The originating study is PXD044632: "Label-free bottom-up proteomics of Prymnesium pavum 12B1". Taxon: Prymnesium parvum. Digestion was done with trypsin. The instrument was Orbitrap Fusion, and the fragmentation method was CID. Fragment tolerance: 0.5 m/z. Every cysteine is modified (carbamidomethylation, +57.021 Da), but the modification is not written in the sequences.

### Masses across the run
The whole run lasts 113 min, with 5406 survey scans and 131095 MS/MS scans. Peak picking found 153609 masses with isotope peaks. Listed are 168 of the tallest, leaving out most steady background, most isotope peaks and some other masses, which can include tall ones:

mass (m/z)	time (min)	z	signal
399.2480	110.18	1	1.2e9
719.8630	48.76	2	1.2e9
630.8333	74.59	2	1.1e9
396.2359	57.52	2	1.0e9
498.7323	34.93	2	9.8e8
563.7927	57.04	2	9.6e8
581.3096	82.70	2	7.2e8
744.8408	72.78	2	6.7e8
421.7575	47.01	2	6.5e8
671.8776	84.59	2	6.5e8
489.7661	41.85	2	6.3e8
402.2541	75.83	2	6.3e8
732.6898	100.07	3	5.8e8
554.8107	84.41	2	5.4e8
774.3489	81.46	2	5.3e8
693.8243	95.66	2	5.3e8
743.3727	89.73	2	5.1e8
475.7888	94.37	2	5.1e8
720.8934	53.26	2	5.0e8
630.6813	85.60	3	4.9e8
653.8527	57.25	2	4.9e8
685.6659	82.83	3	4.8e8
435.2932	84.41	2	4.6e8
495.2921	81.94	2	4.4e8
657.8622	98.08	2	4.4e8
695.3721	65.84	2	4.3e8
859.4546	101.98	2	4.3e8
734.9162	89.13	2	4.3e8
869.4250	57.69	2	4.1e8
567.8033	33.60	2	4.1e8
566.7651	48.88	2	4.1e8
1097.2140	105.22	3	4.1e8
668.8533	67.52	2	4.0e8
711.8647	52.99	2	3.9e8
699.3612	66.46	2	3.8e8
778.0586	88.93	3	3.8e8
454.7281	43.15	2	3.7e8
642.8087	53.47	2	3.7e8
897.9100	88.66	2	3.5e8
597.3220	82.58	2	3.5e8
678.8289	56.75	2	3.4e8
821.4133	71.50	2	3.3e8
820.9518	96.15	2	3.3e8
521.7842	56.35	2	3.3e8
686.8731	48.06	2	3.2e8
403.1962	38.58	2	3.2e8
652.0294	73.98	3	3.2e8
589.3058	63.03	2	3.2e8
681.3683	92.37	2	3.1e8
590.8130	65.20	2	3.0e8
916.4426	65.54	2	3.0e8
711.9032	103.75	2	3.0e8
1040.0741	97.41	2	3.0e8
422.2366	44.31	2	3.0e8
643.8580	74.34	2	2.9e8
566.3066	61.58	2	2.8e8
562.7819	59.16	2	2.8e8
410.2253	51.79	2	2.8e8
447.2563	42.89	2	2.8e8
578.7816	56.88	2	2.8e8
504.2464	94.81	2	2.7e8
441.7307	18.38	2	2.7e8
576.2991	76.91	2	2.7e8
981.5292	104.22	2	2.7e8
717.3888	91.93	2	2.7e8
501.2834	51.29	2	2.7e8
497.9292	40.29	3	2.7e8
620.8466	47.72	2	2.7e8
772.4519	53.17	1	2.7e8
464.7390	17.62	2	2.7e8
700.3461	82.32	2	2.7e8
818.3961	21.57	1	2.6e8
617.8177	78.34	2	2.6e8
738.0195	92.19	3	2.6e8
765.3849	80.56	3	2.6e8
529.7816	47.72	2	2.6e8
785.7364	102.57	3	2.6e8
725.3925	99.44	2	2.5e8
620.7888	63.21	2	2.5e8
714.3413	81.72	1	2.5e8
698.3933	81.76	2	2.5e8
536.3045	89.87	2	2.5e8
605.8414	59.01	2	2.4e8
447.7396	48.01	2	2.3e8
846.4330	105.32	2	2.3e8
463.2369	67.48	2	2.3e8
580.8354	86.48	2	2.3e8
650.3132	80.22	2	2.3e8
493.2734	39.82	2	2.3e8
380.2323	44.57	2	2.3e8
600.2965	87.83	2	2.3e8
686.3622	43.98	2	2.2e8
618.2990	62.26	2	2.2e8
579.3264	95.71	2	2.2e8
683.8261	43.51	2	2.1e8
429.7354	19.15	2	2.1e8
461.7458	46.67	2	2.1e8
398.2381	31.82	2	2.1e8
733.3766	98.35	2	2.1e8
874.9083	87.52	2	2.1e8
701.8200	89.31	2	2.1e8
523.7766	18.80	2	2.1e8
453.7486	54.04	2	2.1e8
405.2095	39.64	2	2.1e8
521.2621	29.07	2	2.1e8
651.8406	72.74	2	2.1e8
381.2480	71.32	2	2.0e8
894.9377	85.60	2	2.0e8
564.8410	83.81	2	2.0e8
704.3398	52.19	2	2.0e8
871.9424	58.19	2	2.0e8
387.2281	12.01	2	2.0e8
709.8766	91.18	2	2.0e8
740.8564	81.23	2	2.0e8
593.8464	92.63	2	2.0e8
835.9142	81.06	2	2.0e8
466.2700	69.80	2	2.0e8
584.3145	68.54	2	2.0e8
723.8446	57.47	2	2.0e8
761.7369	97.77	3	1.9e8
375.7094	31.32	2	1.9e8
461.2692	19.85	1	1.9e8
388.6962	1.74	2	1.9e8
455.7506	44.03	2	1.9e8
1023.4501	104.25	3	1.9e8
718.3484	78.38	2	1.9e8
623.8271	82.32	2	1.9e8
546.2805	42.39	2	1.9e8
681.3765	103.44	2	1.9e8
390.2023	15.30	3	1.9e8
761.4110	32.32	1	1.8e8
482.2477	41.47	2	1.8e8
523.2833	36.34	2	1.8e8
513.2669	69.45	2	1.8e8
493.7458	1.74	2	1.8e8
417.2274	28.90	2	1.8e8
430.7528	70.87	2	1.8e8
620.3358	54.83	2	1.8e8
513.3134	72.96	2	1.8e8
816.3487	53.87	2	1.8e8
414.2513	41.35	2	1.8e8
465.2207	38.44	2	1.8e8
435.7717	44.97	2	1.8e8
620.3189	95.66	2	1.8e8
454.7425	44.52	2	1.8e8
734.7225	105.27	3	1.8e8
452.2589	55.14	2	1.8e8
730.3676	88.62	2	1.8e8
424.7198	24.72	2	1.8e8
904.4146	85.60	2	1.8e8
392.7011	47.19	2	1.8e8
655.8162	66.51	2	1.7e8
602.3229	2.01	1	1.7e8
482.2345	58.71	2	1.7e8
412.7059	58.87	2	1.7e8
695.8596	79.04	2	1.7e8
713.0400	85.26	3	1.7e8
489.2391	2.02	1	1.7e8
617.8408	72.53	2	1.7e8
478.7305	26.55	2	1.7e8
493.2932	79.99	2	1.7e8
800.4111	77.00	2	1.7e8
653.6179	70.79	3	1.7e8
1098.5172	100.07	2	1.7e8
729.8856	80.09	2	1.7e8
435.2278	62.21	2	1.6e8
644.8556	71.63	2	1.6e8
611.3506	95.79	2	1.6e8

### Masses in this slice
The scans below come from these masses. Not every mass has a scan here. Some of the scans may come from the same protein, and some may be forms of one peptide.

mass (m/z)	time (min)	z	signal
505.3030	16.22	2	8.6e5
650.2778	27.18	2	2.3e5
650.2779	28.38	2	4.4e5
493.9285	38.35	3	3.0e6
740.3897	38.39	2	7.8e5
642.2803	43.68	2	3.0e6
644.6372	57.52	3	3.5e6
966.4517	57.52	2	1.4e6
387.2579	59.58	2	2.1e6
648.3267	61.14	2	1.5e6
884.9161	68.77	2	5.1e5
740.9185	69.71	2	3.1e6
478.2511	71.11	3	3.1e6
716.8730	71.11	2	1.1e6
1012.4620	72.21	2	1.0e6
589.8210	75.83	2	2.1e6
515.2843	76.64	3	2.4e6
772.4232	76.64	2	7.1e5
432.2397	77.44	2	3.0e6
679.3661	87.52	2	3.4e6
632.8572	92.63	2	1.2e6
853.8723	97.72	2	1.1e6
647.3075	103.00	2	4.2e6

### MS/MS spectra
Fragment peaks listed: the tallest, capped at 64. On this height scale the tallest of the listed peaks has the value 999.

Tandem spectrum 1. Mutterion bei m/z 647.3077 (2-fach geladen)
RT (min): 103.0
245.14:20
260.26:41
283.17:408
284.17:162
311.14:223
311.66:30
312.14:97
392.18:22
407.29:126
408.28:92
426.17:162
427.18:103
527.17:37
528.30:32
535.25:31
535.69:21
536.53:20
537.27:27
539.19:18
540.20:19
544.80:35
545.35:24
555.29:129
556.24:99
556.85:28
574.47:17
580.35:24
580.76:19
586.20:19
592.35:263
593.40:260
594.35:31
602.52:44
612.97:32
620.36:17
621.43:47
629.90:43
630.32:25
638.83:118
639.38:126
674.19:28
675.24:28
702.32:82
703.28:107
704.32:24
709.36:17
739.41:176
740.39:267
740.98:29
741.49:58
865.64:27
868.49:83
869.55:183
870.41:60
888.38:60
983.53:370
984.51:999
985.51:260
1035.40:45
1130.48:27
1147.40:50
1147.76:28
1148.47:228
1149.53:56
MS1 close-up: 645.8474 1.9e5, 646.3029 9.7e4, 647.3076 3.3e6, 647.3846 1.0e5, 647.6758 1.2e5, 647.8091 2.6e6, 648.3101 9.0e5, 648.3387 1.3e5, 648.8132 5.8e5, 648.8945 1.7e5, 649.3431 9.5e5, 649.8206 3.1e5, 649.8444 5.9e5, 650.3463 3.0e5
Possible sequences:
1. FYDEFGQFLK | 99%
What each peak is: {"260.26": "y2", "283.17": "a2", "311.14": "b2", "407.29": "y3", "426.17": "b3", "527.17": "a4", "535.25": "y4", "537.27": "b4-H2O", "555.29": "b4", "592.35": "y5", "702.32": "b5", "739.41": "y6", "868.49": "y7", "983.53": "y8", "1130.48": "b9-NH3", "1147.40": "b9"}

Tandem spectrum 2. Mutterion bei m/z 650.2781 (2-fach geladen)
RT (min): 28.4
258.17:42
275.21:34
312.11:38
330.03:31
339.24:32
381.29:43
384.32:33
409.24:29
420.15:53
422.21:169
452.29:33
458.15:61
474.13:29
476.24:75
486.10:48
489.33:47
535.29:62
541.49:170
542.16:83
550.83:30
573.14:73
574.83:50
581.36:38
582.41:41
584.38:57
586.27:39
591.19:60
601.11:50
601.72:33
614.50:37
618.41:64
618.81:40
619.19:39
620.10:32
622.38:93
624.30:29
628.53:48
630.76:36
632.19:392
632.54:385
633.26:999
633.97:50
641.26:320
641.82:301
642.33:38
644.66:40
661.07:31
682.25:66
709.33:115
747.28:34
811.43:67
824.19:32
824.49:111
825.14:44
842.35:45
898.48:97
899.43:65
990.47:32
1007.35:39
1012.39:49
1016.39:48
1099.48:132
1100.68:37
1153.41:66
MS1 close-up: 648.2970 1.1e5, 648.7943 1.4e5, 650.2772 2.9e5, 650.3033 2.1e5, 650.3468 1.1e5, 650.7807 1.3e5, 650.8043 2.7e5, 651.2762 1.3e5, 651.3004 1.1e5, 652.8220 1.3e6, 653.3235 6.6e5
Possible sequences:
1. ESMQDSSLM[+15.9949]QK | 99%
What each peak is: {"258.17": "y2-NH3", "275.21": "y2", "330.03": "b3-H2O", "422.21": "y3", "458.15": "b4-H2O", "476.24": "b4", "535.29": "y4", "542.16": "y9^2+", "573.14": "b5-H2O", "591.19": "b5", "622.38": "y5", "641.26": "precursor-H2O^2+", "709.33": "y6", "747.28": "b7-H2O", "824.49": "y7", "1007.35": "b9-H2O", "1153.41": "b10"}

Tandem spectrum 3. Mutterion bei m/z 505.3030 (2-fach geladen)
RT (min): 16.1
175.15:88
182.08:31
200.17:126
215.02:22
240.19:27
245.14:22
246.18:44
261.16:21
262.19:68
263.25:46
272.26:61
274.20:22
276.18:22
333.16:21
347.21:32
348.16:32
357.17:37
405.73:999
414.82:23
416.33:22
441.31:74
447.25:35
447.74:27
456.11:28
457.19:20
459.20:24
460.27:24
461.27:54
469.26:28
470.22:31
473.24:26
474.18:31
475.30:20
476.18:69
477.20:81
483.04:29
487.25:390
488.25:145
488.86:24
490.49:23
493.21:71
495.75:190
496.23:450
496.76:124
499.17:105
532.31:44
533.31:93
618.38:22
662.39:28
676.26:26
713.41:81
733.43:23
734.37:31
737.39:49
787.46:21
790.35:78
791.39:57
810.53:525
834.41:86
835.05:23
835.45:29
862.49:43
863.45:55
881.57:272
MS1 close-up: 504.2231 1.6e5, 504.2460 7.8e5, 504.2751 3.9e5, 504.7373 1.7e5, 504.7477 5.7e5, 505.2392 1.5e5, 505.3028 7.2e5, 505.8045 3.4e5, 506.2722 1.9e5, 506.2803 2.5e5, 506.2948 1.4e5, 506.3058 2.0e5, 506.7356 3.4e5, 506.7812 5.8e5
Possible sequences:
1. KAPPLPASTK | 90%
What each peak is: {"182.08": "b2-H2O", "200.17": "b2", "405.73": "y8^2+", "496.23": "precursor-H2O^2+", "713.41": "y7", "810.53": "y8", "881.57": "y9"}

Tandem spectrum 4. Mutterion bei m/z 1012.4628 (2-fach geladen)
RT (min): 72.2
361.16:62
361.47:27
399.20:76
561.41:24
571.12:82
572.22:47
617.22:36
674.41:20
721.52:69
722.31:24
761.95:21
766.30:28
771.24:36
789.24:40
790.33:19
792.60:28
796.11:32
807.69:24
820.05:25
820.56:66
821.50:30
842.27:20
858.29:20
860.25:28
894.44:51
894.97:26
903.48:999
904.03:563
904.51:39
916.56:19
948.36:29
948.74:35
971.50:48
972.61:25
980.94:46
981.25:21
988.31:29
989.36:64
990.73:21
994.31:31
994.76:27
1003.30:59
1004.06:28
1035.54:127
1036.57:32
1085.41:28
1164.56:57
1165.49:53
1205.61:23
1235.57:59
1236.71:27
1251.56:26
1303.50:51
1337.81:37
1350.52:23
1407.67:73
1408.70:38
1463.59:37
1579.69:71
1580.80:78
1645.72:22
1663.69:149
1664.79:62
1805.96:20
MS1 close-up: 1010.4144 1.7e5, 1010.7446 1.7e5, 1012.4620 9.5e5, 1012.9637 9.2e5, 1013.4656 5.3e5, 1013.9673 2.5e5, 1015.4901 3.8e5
Possible sequences:
1. FAPEGDGDAESQVCTVTIK | 99%
What each peak is: {"361.16": "y3", "561.41": "y5", "617.22": "b6", "761.95": "y14^2+", "771.24": "b8-H2O", "789.24": "b8", "790.33": "b8 13C", "820.56": "y7", "821.50": "y7 13C", "842.27": "b9-H2O", "860.25": "b9", "903.48": "y17^2+", "948.36": "y8", "989.36": "b10", "1035.54": "y9", "1036.57": "y9 13C", "1164.56": "y10", "1235.57": "y11", "1236.71": "y11 13C", "1303.50": "b13", "1407.67": "y13", "1408.70": "y13 13C", "1463.59": "b14", "1579.69": "y15", "1580.80": "y15 13C", "1645.72": "b16-H2O", "1663.69": "b16", "1664.79": "b16 13C"}

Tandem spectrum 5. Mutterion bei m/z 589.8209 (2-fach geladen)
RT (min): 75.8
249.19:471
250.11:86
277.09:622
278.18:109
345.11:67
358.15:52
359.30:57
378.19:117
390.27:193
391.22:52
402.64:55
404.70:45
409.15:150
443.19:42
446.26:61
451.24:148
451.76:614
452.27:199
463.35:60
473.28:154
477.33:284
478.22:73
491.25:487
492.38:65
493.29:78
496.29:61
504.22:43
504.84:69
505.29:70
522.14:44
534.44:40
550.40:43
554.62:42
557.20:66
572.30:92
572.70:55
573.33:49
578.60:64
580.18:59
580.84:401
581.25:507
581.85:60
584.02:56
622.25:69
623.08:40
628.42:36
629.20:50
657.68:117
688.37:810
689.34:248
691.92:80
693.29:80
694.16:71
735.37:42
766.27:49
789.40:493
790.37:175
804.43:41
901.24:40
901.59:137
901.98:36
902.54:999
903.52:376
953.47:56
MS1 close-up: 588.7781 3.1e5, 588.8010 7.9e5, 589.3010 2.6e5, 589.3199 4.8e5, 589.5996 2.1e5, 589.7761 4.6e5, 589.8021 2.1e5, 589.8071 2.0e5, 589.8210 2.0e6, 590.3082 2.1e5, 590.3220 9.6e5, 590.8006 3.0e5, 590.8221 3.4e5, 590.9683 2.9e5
Possible sequences:
1. YLLTPLSSER | 99%
What each peak is: {"249.19": "a2", "277.09": "b2", "390.27": "b3", "391.22": "y3", "451.76": "y8^2+", "463.35": "a4", "473.28": "b4-H2O", "478.22": "y4", "491.25": "b4", "492.38": "b4 13C", "581.25": "precursor-H2O^2+", "688.37": "y6", "689.34": "y6 13C", "789.40": "y7", "790.37": "y7 13C", "902.54": "y8", "903.52": "y8 13C"}

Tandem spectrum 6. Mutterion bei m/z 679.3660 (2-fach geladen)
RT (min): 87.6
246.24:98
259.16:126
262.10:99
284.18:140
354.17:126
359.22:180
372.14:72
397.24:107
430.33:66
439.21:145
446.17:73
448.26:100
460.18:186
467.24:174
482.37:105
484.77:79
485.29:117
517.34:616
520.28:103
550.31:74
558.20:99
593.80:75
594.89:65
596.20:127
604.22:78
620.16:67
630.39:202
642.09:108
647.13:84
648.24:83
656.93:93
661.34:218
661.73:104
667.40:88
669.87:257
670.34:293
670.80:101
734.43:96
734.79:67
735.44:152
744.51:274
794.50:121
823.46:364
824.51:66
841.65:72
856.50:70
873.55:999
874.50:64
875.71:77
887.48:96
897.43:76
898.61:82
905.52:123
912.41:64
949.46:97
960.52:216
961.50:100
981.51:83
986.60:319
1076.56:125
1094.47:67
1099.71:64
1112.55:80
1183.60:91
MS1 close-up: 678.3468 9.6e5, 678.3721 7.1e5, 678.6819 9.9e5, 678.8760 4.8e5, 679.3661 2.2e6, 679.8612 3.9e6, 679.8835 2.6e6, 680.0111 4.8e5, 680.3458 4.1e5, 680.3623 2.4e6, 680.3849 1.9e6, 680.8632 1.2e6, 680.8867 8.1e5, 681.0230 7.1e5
Possible sequences:
1. EELIENLGTIAR | 99%
What each peak is: {"246.24": "y2", "259.16": "b2", "354.17": "b3-H2O", "359.22": "y3", "372.14": "b3", "460.18": "y4", "467.24": "b4-H2O", "484.77": "y9-H2O^2+", "485.29": "b4", "517.34": "y5", "550.31": "y10^2+", "630.39": "y6", "670.34": "precursor-H2O^2+", "744.51": "y7", "823.46": "b7-H2O", "841.65": "b7", "856.50": "y8-NH3", "873.55": "y8", "874.50": "y8 13C", "898.61": "b8", "981.51": "b9-H2O", "986.60": "y9", "1094.47": "b10-H2O", "1099.71": "y10", "1112.55": "b10", "1183.60": "b11"}

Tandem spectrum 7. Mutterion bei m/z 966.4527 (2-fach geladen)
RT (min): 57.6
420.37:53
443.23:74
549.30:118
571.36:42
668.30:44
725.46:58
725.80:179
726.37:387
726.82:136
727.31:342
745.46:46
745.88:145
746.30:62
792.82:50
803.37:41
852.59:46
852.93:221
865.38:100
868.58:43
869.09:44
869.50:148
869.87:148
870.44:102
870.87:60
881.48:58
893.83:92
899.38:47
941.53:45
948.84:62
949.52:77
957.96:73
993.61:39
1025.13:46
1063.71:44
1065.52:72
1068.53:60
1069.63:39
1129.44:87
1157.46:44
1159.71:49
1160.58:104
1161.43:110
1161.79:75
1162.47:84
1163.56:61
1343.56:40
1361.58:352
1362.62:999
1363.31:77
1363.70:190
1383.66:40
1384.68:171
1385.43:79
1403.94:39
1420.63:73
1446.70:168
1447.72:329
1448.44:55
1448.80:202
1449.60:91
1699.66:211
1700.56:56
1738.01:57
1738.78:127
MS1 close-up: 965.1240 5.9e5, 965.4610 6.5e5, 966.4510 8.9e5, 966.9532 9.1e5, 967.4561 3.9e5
Possible sequences:
1. LDVDKPAEAESLDEADSK | 90%
What each peak is: {"420.37": "y4", "443.23": "b4", "549.30": "y5", "571.36": "b5", "668.30": "b6", "745.46": "y14^2+", "852.59": "y16^2+", "868.58": "b8", "993.61": "y9", "1068.53": "b10", "1069.63": "b10 13C", "1343.56": "y13-H2O", "1361.58": "y13", "1383.66": "b13"}

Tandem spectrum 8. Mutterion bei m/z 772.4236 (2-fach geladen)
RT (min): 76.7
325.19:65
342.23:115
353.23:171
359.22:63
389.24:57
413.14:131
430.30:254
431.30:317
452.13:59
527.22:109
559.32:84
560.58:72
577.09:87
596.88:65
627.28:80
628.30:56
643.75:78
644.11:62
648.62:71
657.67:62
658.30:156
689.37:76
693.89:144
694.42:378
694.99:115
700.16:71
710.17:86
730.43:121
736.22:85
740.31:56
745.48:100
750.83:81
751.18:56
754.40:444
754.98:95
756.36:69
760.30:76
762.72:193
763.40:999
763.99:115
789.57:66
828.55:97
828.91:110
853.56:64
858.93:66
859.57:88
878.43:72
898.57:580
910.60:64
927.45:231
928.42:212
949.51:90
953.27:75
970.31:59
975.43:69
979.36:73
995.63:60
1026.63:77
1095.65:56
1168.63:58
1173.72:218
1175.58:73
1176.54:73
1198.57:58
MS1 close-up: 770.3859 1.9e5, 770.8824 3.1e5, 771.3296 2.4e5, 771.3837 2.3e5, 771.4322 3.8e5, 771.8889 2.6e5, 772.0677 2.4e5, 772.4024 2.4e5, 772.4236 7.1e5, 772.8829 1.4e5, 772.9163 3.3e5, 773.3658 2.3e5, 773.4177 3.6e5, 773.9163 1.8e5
Possible sequences:
1. EQIFKPLNLDAAGK | 90%
What each peak is: {"353.23": "b3-H2O", "644.11": "y12^2+", "763.40": "precursor-H2O^2+", "898.57": "y9", "1026.63": "y10", "1173.72": "y11", "1198.57": "b10"}

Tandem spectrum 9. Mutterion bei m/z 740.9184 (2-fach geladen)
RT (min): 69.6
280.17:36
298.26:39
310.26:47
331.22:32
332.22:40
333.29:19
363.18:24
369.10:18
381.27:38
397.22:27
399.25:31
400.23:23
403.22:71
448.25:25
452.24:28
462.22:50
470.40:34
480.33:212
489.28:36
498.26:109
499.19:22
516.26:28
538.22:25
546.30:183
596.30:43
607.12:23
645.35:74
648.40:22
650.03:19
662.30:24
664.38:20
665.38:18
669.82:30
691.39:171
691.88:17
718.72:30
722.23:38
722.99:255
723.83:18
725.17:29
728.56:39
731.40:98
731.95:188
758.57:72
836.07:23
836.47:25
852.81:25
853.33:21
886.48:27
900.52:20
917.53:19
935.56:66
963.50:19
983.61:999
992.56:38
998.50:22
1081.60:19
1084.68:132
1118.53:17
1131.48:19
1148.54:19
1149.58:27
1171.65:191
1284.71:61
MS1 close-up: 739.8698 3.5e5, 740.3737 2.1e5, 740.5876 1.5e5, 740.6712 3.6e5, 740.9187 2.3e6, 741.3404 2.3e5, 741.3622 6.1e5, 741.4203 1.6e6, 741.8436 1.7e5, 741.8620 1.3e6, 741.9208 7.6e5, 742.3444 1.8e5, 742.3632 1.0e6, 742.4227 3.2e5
Possible sequences:
1. VPLSTPGALVGPTSGK | 99%
What each peak is: {"310.26": "b3", "397.22": "b4", "470.40": "a5", "480.33": "b5-H2O", "489.28": "y5", "498.26": "b5", "499.19": "b5 13C", "546.30": "y6", "645.35": "y7", "691.39": "y15^2+", "731.95": "precursor-H2O^2+", "758.57": "y8", "836.47": "b9", "886.48": "y10", "917.53": "b10-H2O", "935.56": "b10", "983.61": "y11", "992.56": "b11", "1084.68": "y12", "1171.65": "y13", "1284.71": "y14"}

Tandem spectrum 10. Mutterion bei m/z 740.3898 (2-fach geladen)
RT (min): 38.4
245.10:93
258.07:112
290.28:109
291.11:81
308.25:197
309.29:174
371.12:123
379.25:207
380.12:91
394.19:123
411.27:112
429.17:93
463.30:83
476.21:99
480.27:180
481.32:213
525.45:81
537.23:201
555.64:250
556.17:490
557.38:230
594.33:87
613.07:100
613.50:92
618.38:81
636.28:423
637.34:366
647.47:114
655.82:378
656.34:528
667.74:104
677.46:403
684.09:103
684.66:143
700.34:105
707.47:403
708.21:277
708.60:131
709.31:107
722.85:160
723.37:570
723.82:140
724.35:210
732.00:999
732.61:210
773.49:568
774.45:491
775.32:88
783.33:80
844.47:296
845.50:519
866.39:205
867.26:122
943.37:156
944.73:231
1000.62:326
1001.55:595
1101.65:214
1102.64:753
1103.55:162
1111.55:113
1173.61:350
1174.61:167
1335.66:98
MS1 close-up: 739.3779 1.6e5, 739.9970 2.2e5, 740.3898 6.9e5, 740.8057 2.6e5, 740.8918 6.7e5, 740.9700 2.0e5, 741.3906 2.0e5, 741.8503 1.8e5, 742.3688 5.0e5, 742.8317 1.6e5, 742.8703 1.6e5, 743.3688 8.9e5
Possible sequences:
1. AVHATGVAPAESELK | 99%
What each peak is: {"290.28": "b3-H2O", "308.25": "b3", "379.25": "b4", "463.30": "b5-NH3 or y9-H2O^2+", "476.21": "y4", "480.27": "b5", "537.23": "b6", "618.38": "b7-H2O", "636.28": "b7", "655.82": "y13^2+", "707.47": "b8", "773.49": "y7", "844.47": "y8", "1000.62": "y10", "1101.65": "y11"}

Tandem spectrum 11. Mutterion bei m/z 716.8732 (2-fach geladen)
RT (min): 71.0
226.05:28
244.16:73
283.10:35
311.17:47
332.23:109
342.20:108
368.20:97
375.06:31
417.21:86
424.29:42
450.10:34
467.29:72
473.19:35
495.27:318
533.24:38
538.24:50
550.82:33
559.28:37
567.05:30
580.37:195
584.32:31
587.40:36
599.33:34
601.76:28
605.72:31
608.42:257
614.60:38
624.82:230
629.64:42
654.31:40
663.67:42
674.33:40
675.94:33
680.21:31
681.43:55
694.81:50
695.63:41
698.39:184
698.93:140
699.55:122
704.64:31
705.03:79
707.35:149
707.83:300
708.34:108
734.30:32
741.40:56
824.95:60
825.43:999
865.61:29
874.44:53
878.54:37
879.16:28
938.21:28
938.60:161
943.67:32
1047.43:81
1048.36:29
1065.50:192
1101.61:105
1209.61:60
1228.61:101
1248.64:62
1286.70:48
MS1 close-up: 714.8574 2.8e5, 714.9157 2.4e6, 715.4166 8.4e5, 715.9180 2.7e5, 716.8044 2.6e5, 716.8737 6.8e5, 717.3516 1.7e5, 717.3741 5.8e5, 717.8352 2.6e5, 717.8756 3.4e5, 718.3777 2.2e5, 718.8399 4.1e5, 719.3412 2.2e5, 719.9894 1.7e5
Possible sequences:
1. AIFYIPESHVEK | 99%
What each peak is: {"332.23": "b3", "467.29": "a4", "495.27": "b4", "580.37": "a5", "599.33": "y5", "608.42": "b5", "624.82": "y10^2+", "681.43": "y11^2+", "707.83": "precursor-H2O^2+", "825.43": "y7", "938.60": "y8", "1101.61": "y9", "1248.64": "y10", "1286.70": "b11"}

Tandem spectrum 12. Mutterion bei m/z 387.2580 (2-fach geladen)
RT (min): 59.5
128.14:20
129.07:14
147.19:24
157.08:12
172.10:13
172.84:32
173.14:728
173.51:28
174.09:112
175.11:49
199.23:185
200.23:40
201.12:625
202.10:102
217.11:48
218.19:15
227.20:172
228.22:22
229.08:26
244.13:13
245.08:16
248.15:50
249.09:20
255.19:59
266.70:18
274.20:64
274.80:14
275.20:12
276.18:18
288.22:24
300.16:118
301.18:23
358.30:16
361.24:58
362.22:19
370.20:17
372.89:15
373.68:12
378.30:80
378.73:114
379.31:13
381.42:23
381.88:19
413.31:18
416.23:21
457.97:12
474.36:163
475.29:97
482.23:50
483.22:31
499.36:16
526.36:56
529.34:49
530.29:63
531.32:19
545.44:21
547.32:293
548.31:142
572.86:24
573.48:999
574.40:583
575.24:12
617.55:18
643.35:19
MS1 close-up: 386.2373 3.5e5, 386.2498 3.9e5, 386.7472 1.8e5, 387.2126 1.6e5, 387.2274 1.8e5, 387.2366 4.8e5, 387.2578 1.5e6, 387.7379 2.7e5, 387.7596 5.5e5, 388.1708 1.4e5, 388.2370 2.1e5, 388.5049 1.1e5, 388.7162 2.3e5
Possible sequences:
1. SLVLLTK | 95%
What each peak is: {"147.19": "y1", "173.14": "a2", "201.12": "b2", "248.15": "y2", "300.16": "b3", "361.24": "y3", "362.22": "y3 13C", "378.30": "precursor-H2O^2+", "474.36": "y4", "526.36": "b5", "573.48": "y5"}

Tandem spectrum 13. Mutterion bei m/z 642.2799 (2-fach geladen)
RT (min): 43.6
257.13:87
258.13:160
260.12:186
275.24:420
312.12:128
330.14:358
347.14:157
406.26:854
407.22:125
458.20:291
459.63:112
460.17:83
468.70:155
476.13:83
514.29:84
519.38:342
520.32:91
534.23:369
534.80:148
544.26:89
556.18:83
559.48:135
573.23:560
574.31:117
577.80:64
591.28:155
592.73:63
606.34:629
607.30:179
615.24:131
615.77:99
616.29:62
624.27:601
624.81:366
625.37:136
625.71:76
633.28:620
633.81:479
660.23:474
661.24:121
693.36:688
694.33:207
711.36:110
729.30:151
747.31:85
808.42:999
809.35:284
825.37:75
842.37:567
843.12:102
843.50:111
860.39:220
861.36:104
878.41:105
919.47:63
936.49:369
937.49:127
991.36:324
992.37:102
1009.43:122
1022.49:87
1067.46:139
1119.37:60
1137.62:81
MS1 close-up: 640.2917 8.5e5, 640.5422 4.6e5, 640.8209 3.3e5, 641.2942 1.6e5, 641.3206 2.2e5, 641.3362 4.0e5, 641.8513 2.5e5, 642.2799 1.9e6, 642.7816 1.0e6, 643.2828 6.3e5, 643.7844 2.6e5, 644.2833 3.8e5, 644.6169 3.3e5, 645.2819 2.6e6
Against scan 2, this peptide measures about 16.00 Da lighter. Shared peaks include scan 2's b4, b5 and y2. Shifted by that mass: that scan's y3 to 406.26, y4 to 519.38, y5 to 606.34, y6 to 693.36, y7 to 808.42.
Possible sequences:
1. ESMQDSSLMQK | 99%
What each peak is: {"257.13": "y2-H2O", "258.13": "y2-NH3", "275.24": "y2", "330.14": "b3-H2O", "347.14": "y6^2+", "406.26": "y3", "407.22": "y3 13C", "458.20": "b4-H2O", "468.70": "y8^2+", "476.13": "b4", "519.38": "y4", "520.32": "y4 13C", "534.23": "y9^2+", "573.23": "b5-H2O", "574.31": "b5-H2O 13C", "577.80": "y10^2+", "591.28": "b5", "606.34": "y5", "607.30": "y5 13C", "633.28": "precursor-H2O^2+", "660.23": "b6-H2O", "693.36": "y6", "694.33": "y6 13C", "747.31": "b7-H2O", "808.42": "y7", "809.35": "y7 13C", "860.39": "b8-H2O", "878.41": "b8", "919.47": "y8-NH3", "936.49": "y8", "937.49": "y8 13C", "1009.43": "b9", "1067.46": "y9", "1119.37": "b10-H2O", "1137.62": "b10 or y10-NH3"}

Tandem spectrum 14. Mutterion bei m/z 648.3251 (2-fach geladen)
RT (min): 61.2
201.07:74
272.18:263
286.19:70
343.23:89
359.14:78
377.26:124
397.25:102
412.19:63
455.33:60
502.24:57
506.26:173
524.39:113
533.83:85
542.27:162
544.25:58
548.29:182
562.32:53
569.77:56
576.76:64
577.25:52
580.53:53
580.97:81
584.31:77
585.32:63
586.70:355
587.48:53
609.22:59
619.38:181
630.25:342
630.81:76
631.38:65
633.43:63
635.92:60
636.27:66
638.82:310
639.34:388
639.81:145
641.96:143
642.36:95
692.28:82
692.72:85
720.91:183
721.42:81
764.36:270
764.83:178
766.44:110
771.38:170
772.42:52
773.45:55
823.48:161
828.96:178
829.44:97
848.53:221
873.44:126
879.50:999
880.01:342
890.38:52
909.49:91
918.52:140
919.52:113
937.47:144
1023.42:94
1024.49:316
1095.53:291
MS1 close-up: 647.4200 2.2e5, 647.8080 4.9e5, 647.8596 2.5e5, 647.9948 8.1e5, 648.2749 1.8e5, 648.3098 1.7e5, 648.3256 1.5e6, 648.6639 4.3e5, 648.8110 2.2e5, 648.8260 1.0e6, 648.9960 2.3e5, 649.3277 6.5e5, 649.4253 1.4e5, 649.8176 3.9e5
Possible sequences:
1. SLASNGFIETEK | 99%
What each peak is: {"201.07": "b2", "272.18": "b3", "377.26": "y3", "412.19": "y7^2+", "455.33": "b5-H2O", "502.24": "a6", "506.26": "y4", "548.29": "y10^2+", "619.38": "y5", "639.34": "precursor-H2O^2+", "766.44": "y6", "773.45": "b8-NH3", "823.48": "y7", "937.47": "y8", "1024.49": "y9", "1095.53": "y10"}

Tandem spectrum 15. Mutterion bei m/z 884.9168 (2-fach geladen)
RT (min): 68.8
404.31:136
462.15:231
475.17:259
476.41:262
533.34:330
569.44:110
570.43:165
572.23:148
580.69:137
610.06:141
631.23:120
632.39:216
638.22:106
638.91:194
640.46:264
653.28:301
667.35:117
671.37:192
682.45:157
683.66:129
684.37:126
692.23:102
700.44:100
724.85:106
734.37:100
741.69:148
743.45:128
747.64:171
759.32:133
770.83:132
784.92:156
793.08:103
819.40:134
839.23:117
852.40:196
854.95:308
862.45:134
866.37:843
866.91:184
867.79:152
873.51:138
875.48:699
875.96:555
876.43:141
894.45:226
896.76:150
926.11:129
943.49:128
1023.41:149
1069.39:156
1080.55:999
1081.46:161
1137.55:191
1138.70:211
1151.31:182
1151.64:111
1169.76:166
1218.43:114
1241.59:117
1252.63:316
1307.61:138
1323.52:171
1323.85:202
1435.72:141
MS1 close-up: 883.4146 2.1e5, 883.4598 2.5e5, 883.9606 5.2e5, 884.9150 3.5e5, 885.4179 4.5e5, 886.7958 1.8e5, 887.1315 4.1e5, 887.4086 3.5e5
Possible sequences:
1. TVSGTATAGEDFVATEGR | 99%
What each peak is: {"462.15": "y4", "533.34": "y5", "632.39": "y6", "671.37": "b8-H2O", "784.92": "y16^2+", "875.48": "b10", "875.96": "precursor-H2O^2+", "894.45": "y8", "1023.41": "y9", "1080.55": "y10", "1081.46": "y10 13C", "1137.55": "b12", "1151.64": "y11", "1252.63": "y12", "1307.61": "b14", "1323.52": "y13"}

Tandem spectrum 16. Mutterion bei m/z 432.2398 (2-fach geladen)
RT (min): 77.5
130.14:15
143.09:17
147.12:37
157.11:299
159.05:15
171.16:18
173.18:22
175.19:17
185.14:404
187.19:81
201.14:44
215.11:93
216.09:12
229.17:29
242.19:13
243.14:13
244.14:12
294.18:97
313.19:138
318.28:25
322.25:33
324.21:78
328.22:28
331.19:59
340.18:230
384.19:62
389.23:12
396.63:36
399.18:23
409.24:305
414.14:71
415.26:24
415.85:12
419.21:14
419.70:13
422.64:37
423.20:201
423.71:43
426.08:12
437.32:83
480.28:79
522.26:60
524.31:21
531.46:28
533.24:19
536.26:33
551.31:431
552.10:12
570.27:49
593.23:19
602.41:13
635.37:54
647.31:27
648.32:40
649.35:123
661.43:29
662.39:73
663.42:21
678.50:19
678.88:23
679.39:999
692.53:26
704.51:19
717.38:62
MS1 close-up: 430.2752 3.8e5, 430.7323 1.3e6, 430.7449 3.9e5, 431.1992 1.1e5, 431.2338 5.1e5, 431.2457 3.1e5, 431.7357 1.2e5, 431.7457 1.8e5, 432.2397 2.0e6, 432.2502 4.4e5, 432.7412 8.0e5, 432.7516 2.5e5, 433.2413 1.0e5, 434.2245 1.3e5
Possible sequences:
1. ALQAWFK | 99%
What each peak is: {"147.12": "y1", "157.11": "a2", "185.14": "b2", "294.18": "y2", "313.19": "b3", "340.18": "y5^2+", "384.19": "b4", "423.20": "precursor-H2O^2+", "480.28": "y3", "551.31": "y4", "570.27": "b5", "662.39": "y5-NH3", "663.42": "y5-NH3 13C", "679.39": "y5", "717.38": "b6"}

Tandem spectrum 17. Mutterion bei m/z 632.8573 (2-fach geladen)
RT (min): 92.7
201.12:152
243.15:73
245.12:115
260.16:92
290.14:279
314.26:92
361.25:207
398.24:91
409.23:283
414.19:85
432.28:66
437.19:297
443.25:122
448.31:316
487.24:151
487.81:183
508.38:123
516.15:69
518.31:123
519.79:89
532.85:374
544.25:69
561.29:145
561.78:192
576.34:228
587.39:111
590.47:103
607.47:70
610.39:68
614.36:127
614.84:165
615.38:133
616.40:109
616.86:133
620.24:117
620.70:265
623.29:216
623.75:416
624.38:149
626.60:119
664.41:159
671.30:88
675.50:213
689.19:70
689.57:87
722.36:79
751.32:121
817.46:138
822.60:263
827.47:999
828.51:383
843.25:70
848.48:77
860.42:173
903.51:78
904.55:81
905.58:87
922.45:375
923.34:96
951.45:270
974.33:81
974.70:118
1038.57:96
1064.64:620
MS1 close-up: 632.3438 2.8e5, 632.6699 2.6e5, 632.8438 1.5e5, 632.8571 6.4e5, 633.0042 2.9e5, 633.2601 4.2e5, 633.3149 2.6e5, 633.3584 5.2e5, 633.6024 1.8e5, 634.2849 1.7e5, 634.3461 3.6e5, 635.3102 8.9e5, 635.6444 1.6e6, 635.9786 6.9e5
Possible sequences:
1. TVIEFVQSTIK | 99%
What each peak is: {"201.12": "b2", "243.15": "y2-NH3", "260.16": "y2", "314.26": "b3", "361.25": "y3", "443.25": "b4", "448.31": "y4", "532.85": "y9^2+", "576.34": "y5", "590.47": "b5", "623.75": "precursor-H2O^2+", "671.30": "b6-H2O", "675.50": "y6", "817.46": "b7", "822.60": "y7", "904.55": "b8", "951.45": "y8", "1064.64": "y9"}

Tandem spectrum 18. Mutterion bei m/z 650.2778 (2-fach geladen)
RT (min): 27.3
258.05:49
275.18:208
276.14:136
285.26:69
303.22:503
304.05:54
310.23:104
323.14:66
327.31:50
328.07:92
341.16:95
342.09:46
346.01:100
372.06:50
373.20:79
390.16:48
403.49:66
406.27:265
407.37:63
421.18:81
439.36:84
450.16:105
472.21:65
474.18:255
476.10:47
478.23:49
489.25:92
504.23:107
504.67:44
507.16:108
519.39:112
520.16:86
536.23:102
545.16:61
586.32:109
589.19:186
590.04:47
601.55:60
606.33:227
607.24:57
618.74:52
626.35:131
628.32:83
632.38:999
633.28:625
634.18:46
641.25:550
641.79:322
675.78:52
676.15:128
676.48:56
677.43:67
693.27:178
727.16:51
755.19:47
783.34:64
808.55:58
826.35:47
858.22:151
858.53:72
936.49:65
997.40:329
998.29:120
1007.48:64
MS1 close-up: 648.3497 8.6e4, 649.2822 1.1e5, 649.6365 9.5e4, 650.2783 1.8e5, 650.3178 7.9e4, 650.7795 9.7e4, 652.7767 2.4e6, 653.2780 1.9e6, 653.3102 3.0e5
Against scan 13, this peptide measures about 16.00 Da heavier. The peaks in common include scan 13's y2, y3, y4, y5, y6 and y8. Shifted by that mass: that scan's b5 to 607.24.
Possible sequences:
1. ESM[+15.9949]QDSSLMQK | 99%
What each peak is: {"275.18": "y2", "406.27": "y3", "407.37": "y3 13C", "474.18": "b4-H2O", "519.39": "y4", "589.19": "b5-H2O", "590.04": "b5-H2O 13C", "606.33": "y5", "607.24": "b5", "641.25": "precursor-H2O^2+", "676.15": "b6-H2O", "693.27": "y6", "936.49": "y8", "997.40": "a9", "1007.48": "b9-H2O"}

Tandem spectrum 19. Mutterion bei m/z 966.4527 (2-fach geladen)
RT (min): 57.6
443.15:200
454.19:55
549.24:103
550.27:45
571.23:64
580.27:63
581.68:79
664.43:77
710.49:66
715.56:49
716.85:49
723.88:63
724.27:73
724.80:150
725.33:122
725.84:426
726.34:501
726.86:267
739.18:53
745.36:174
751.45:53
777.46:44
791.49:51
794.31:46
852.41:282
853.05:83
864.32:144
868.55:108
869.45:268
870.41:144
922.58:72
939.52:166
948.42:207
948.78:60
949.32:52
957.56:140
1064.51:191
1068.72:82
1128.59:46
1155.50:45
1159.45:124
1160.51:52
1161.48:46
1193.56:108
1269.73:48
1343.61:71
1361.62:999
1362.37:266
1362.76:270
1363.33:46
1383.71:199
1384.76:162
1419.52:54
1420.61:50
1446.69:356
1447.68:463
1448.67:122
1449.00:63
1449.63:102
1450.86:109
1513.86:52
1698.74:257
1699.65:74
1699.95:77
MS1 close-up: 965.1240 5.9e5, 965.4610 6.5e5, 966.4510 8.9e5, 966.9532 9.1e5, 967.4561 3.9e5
The same precursor as scan 7 and at about the same time. Shared peaks include that scan's b4, b5, b8, b13, y5, y13, y14^2+ and y16^2+.
Possible sequences:
1. LDVDKPAEAESLDEADSK | 99%
What each peak is: {"443.15": "b4", "549.24": "y5", "550.27": "y5 13C", "571.23": "b5", "664.43": "y6", "745.36": "y14^2+", "777.46": "y7", "852.41": "y16^2+", "864.32": "y8", "868.55": "b8", "922.58": "b9-NH3", "939.52": "b9", "957.56": "precursor-H2O^2+", "1064.51": "y10", "1155.50": "b11", "1193.56": "y11", "1343.61": "y13-H2O", "1361.62": "y13", "1383.71": "b13", "1384.76": "b13 13C", "1698.74": "b16", "1699.65": "b16 13C"}

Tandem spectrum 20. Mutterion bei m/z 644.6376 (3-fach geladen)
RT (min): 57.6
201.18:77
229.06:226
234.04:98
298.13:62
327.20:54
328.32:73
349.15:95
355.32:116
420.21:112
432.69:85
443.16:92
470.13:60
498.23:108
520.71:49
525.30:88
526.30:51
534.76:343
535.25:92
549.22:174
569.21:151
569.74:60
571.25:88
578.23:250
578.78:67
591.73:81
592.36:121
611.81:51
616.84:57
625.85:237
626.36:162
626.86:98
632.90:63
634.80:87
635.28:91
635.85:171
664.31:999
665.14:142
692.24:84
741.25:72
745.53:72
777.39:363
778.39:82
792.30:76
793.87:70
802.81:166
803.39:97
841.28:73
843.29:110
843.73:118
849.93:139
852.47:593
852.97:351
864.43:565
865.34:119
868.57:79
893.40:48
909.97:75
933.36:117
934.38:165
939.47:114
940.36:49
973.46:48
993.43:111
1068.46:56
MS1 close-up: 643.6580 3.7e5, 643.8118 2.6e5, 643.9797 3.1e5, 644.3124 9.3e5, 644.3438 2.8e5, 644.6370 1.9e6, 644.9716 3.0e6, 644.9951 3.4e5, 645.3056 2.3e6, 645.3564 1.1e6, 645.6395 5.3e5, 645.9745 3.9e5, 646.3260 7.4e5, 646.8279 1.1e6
The same neutral mass as scan 7, at another charge and at about the same time. Shared peaks include scan 7's b5, b8, b10, y4, y5, y9, y14^2+ and y16^2+.
Possible sequences:
1. LDVDKPAEAESLDEADSK | 99%
What each peak is: {"201.18": "a2", "229.06": "b2", "234.04": "y2", "328.32": "b3", "349.15": "y3", "420.21": "y4", "432.69": "y8^2+", "443.16": "b4", "534.76": "b10^2+", "549.22": "y5", "571.25": "b5", "578.23": "b11^2+", "625.85": "b12-H2O^2+", "632.90": "y12^2+", "635.28": "b12^2+", "664.31": "y6", "665.14": "y6 13C", "692.24": "b13^2+", "745.53": "y14^2+", "777.39": "y7", "778.39": "y7 13C", "792.30": "b15^2+", "793.87": "y15-H2O^2+", "802.81": "y15^2+", "849.93": "b16^2+", "852.47": "y16^2+", "864.43": "y8", "865.34": "y8 13C", "868.57": "b8", "893.40": "b17^2+", "909.97": "y17^2+", "939.47": "b9", "940.36": "b9 13C", "993.43": "y9", "1068.46": "b10"}

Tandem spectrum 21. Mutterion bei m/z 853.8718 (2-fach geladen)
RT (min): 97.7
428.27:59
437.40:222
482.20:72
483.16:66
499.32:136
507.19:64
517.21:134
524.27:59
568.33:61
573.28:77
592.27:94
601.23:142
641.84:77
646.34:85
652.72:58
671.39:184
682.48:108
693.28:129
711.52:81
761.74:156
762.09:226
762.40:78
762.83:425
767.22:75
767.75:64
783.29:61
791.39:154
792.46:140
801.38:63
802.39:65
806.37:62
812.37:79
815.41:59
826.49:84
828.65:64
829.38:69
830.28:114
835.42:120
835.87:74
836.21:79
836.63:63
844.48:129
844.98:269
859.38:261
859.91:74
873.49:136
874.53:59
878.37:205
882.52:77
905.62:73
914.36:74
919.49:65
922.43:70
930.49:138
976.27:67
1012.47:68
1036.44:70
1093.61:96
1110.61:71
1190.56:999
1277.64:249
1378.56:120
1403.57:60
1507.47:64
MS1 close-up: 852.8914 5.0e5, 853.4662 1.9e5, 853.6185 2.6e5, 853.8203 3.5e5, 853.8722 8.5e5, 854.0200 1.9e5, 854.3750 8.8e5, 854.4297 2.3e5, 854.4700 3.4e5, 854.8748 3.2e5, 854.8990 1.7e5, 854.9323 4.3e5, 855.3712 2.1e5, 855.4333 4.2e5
Possible sequences:
1. AQETSPYAGMFDFSR | 99%
What each peak is: {"499.32": "b5-H2O", "507.19": "y4-NH3", "517.21": "b5", "524.27": "y4", "671.39": "y5", "802.39": "y6", "844.98": "precursor-H2O^2+", "859.38": "y7", "930.49": "y8", "1036.44": "b10", "1093.61": "y9", "1190.56": "y10", "1277.64": "y11", "1378.56": "y12"}

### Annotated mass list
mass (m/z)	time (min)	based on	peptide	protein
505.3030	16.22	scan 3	KAPPLPASTK	Uncharacterized protein (A0AB34K6E7)
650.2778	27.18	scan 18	ESM[+15.9949]QDSSLMQK	Histidine kinase/HSP90-like ATPase domain-containing protein (A0AB34K0Z7)
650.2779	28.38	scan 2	ESMQDSSLM[+15.9949]QK	Histidine kinase/HSP90-like ATPase domain-containing protein (A0AB34K0Z7)
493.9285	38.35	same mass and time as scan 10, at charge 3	AVHATGVAPAESELK	phenylalanine--tRNA ligase (A0AB34KAJ1)
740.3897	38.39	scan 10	AVHATGVAPAESELK	phenylalanine--tRNA ligase (A0AB34KAJ1)
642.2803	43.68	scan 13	ESMQDSSLMQK	Histidine kinase/HSP90-like ATPase domain-containing protein (A0AB34K0Z7)
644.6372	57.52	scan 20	LDVDKPAEAESLDEADSK	Histidine kinase/HSP90-like ATPase domain-containing protein (A0AB34K0Z7)
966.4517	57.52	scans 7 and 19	LDVDKPAEAESLDEADSK	Histidine kinase/HSP90-like ATPase domain-containing protein (A0AB34K0Z7)
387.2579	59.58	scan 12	SLVLLTK	phenylalanine--tRNA ligase (A0AB34KAJ1)
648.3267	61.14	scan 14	SLASNGFIETEK	phenylalanine--tRNA ligase (A0AB34KAJ1)
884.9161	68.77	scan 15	TVSGTATAGEDFVATEGR	Calx-beta domain-containing protein (A0AB34J0D9)
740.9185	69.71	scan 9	VPLSTPGALVGPTSGK	phenylalanine--tRNA ligase (A0AB34KAJ1)
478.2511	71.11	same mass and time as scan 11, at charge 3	AIFYIPESHVEK	Histidine kinase/HSP90-like ATPase domain-containing protein (A0AB34K0Z7)
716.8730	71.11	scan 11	AIFYIPESHVEK	Histidine kinase/HSP90-like ATPase domain-containing protein (A0AB34K0Z7)
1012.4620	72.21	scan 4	FAPEGDGDAESQVCTVTIK	Calx-beta domain-containing protein (A0AB34J0D9)
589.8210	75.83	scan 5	YLLTPLSSER	Calx-beta domain-containing protein (A0AB34J0D9)
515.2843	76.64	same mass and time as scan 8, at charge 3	EQIFKPLNLDAAGK	phenylalanine--tRNA ligase (A0AB34KAJ1)
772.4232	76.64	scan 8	EQIFKPLNLDAAGK	phenylalanine--tRNA ligase (A0AB34KAJ1)
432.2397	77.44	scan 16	ALQAWFK	Histidine kinase/HSP90-like ATPase domain-containing protein (A0AB34K0Z7)
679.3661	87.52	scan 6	EELIENLGTIAR	Histidine kinase/HSP90-like ATPase domain-containing protein (A0AB34K0Z7)
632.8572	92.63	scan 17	TVIEFVQSTIK	Calx-beta domain-containing protein (A0AB34J0D9)
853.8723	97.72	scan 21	AQETSPYAGMFDFSR	Uncharacterized protein (A0AB34K6E7)
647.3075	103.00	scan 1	FYDEFGQFLK	Histidine kinase/HSP90-like ATPase domain-containing protein (A0AB34K0Z7)

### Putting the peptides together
- Scans 1, 2, 6, 7, 11, 13, 16, 18, 19 and 20: 6 peptides of Histidine kinase/HSP90-like ATPase domain-containing protein (AB1Y20_009262, A0AB34K0Z7). These scans cover residues 142-153, 319-330, 380-390, 417-426 and 531-555 of its 672 residues.
- Scans 3 and 21: 2 peptides of Uncharacterized protein (AB1Y20_000435, A0AB34K6E7). These scans cover residues 113-127 and 211-220 of its 331 residues.
- Scans 4, 5, 15 and 17: 4 peptides of Calx-beta domain-containing protein (AB1Y20_004853, A0AB34J0D9). These scans cover residues 100-109, 405-415, 442-459 and 613-631 of its 895 residues.
- Scans 8, 9, 10, 12 and 14: 5 peptides of phenylalanine--tRNA ligase (AB1Y20_001327, A0AB34KAJ1). These scans cover residues 51-66, 123-134, 138-144, 224-238 and 285-298 of its 591 residues.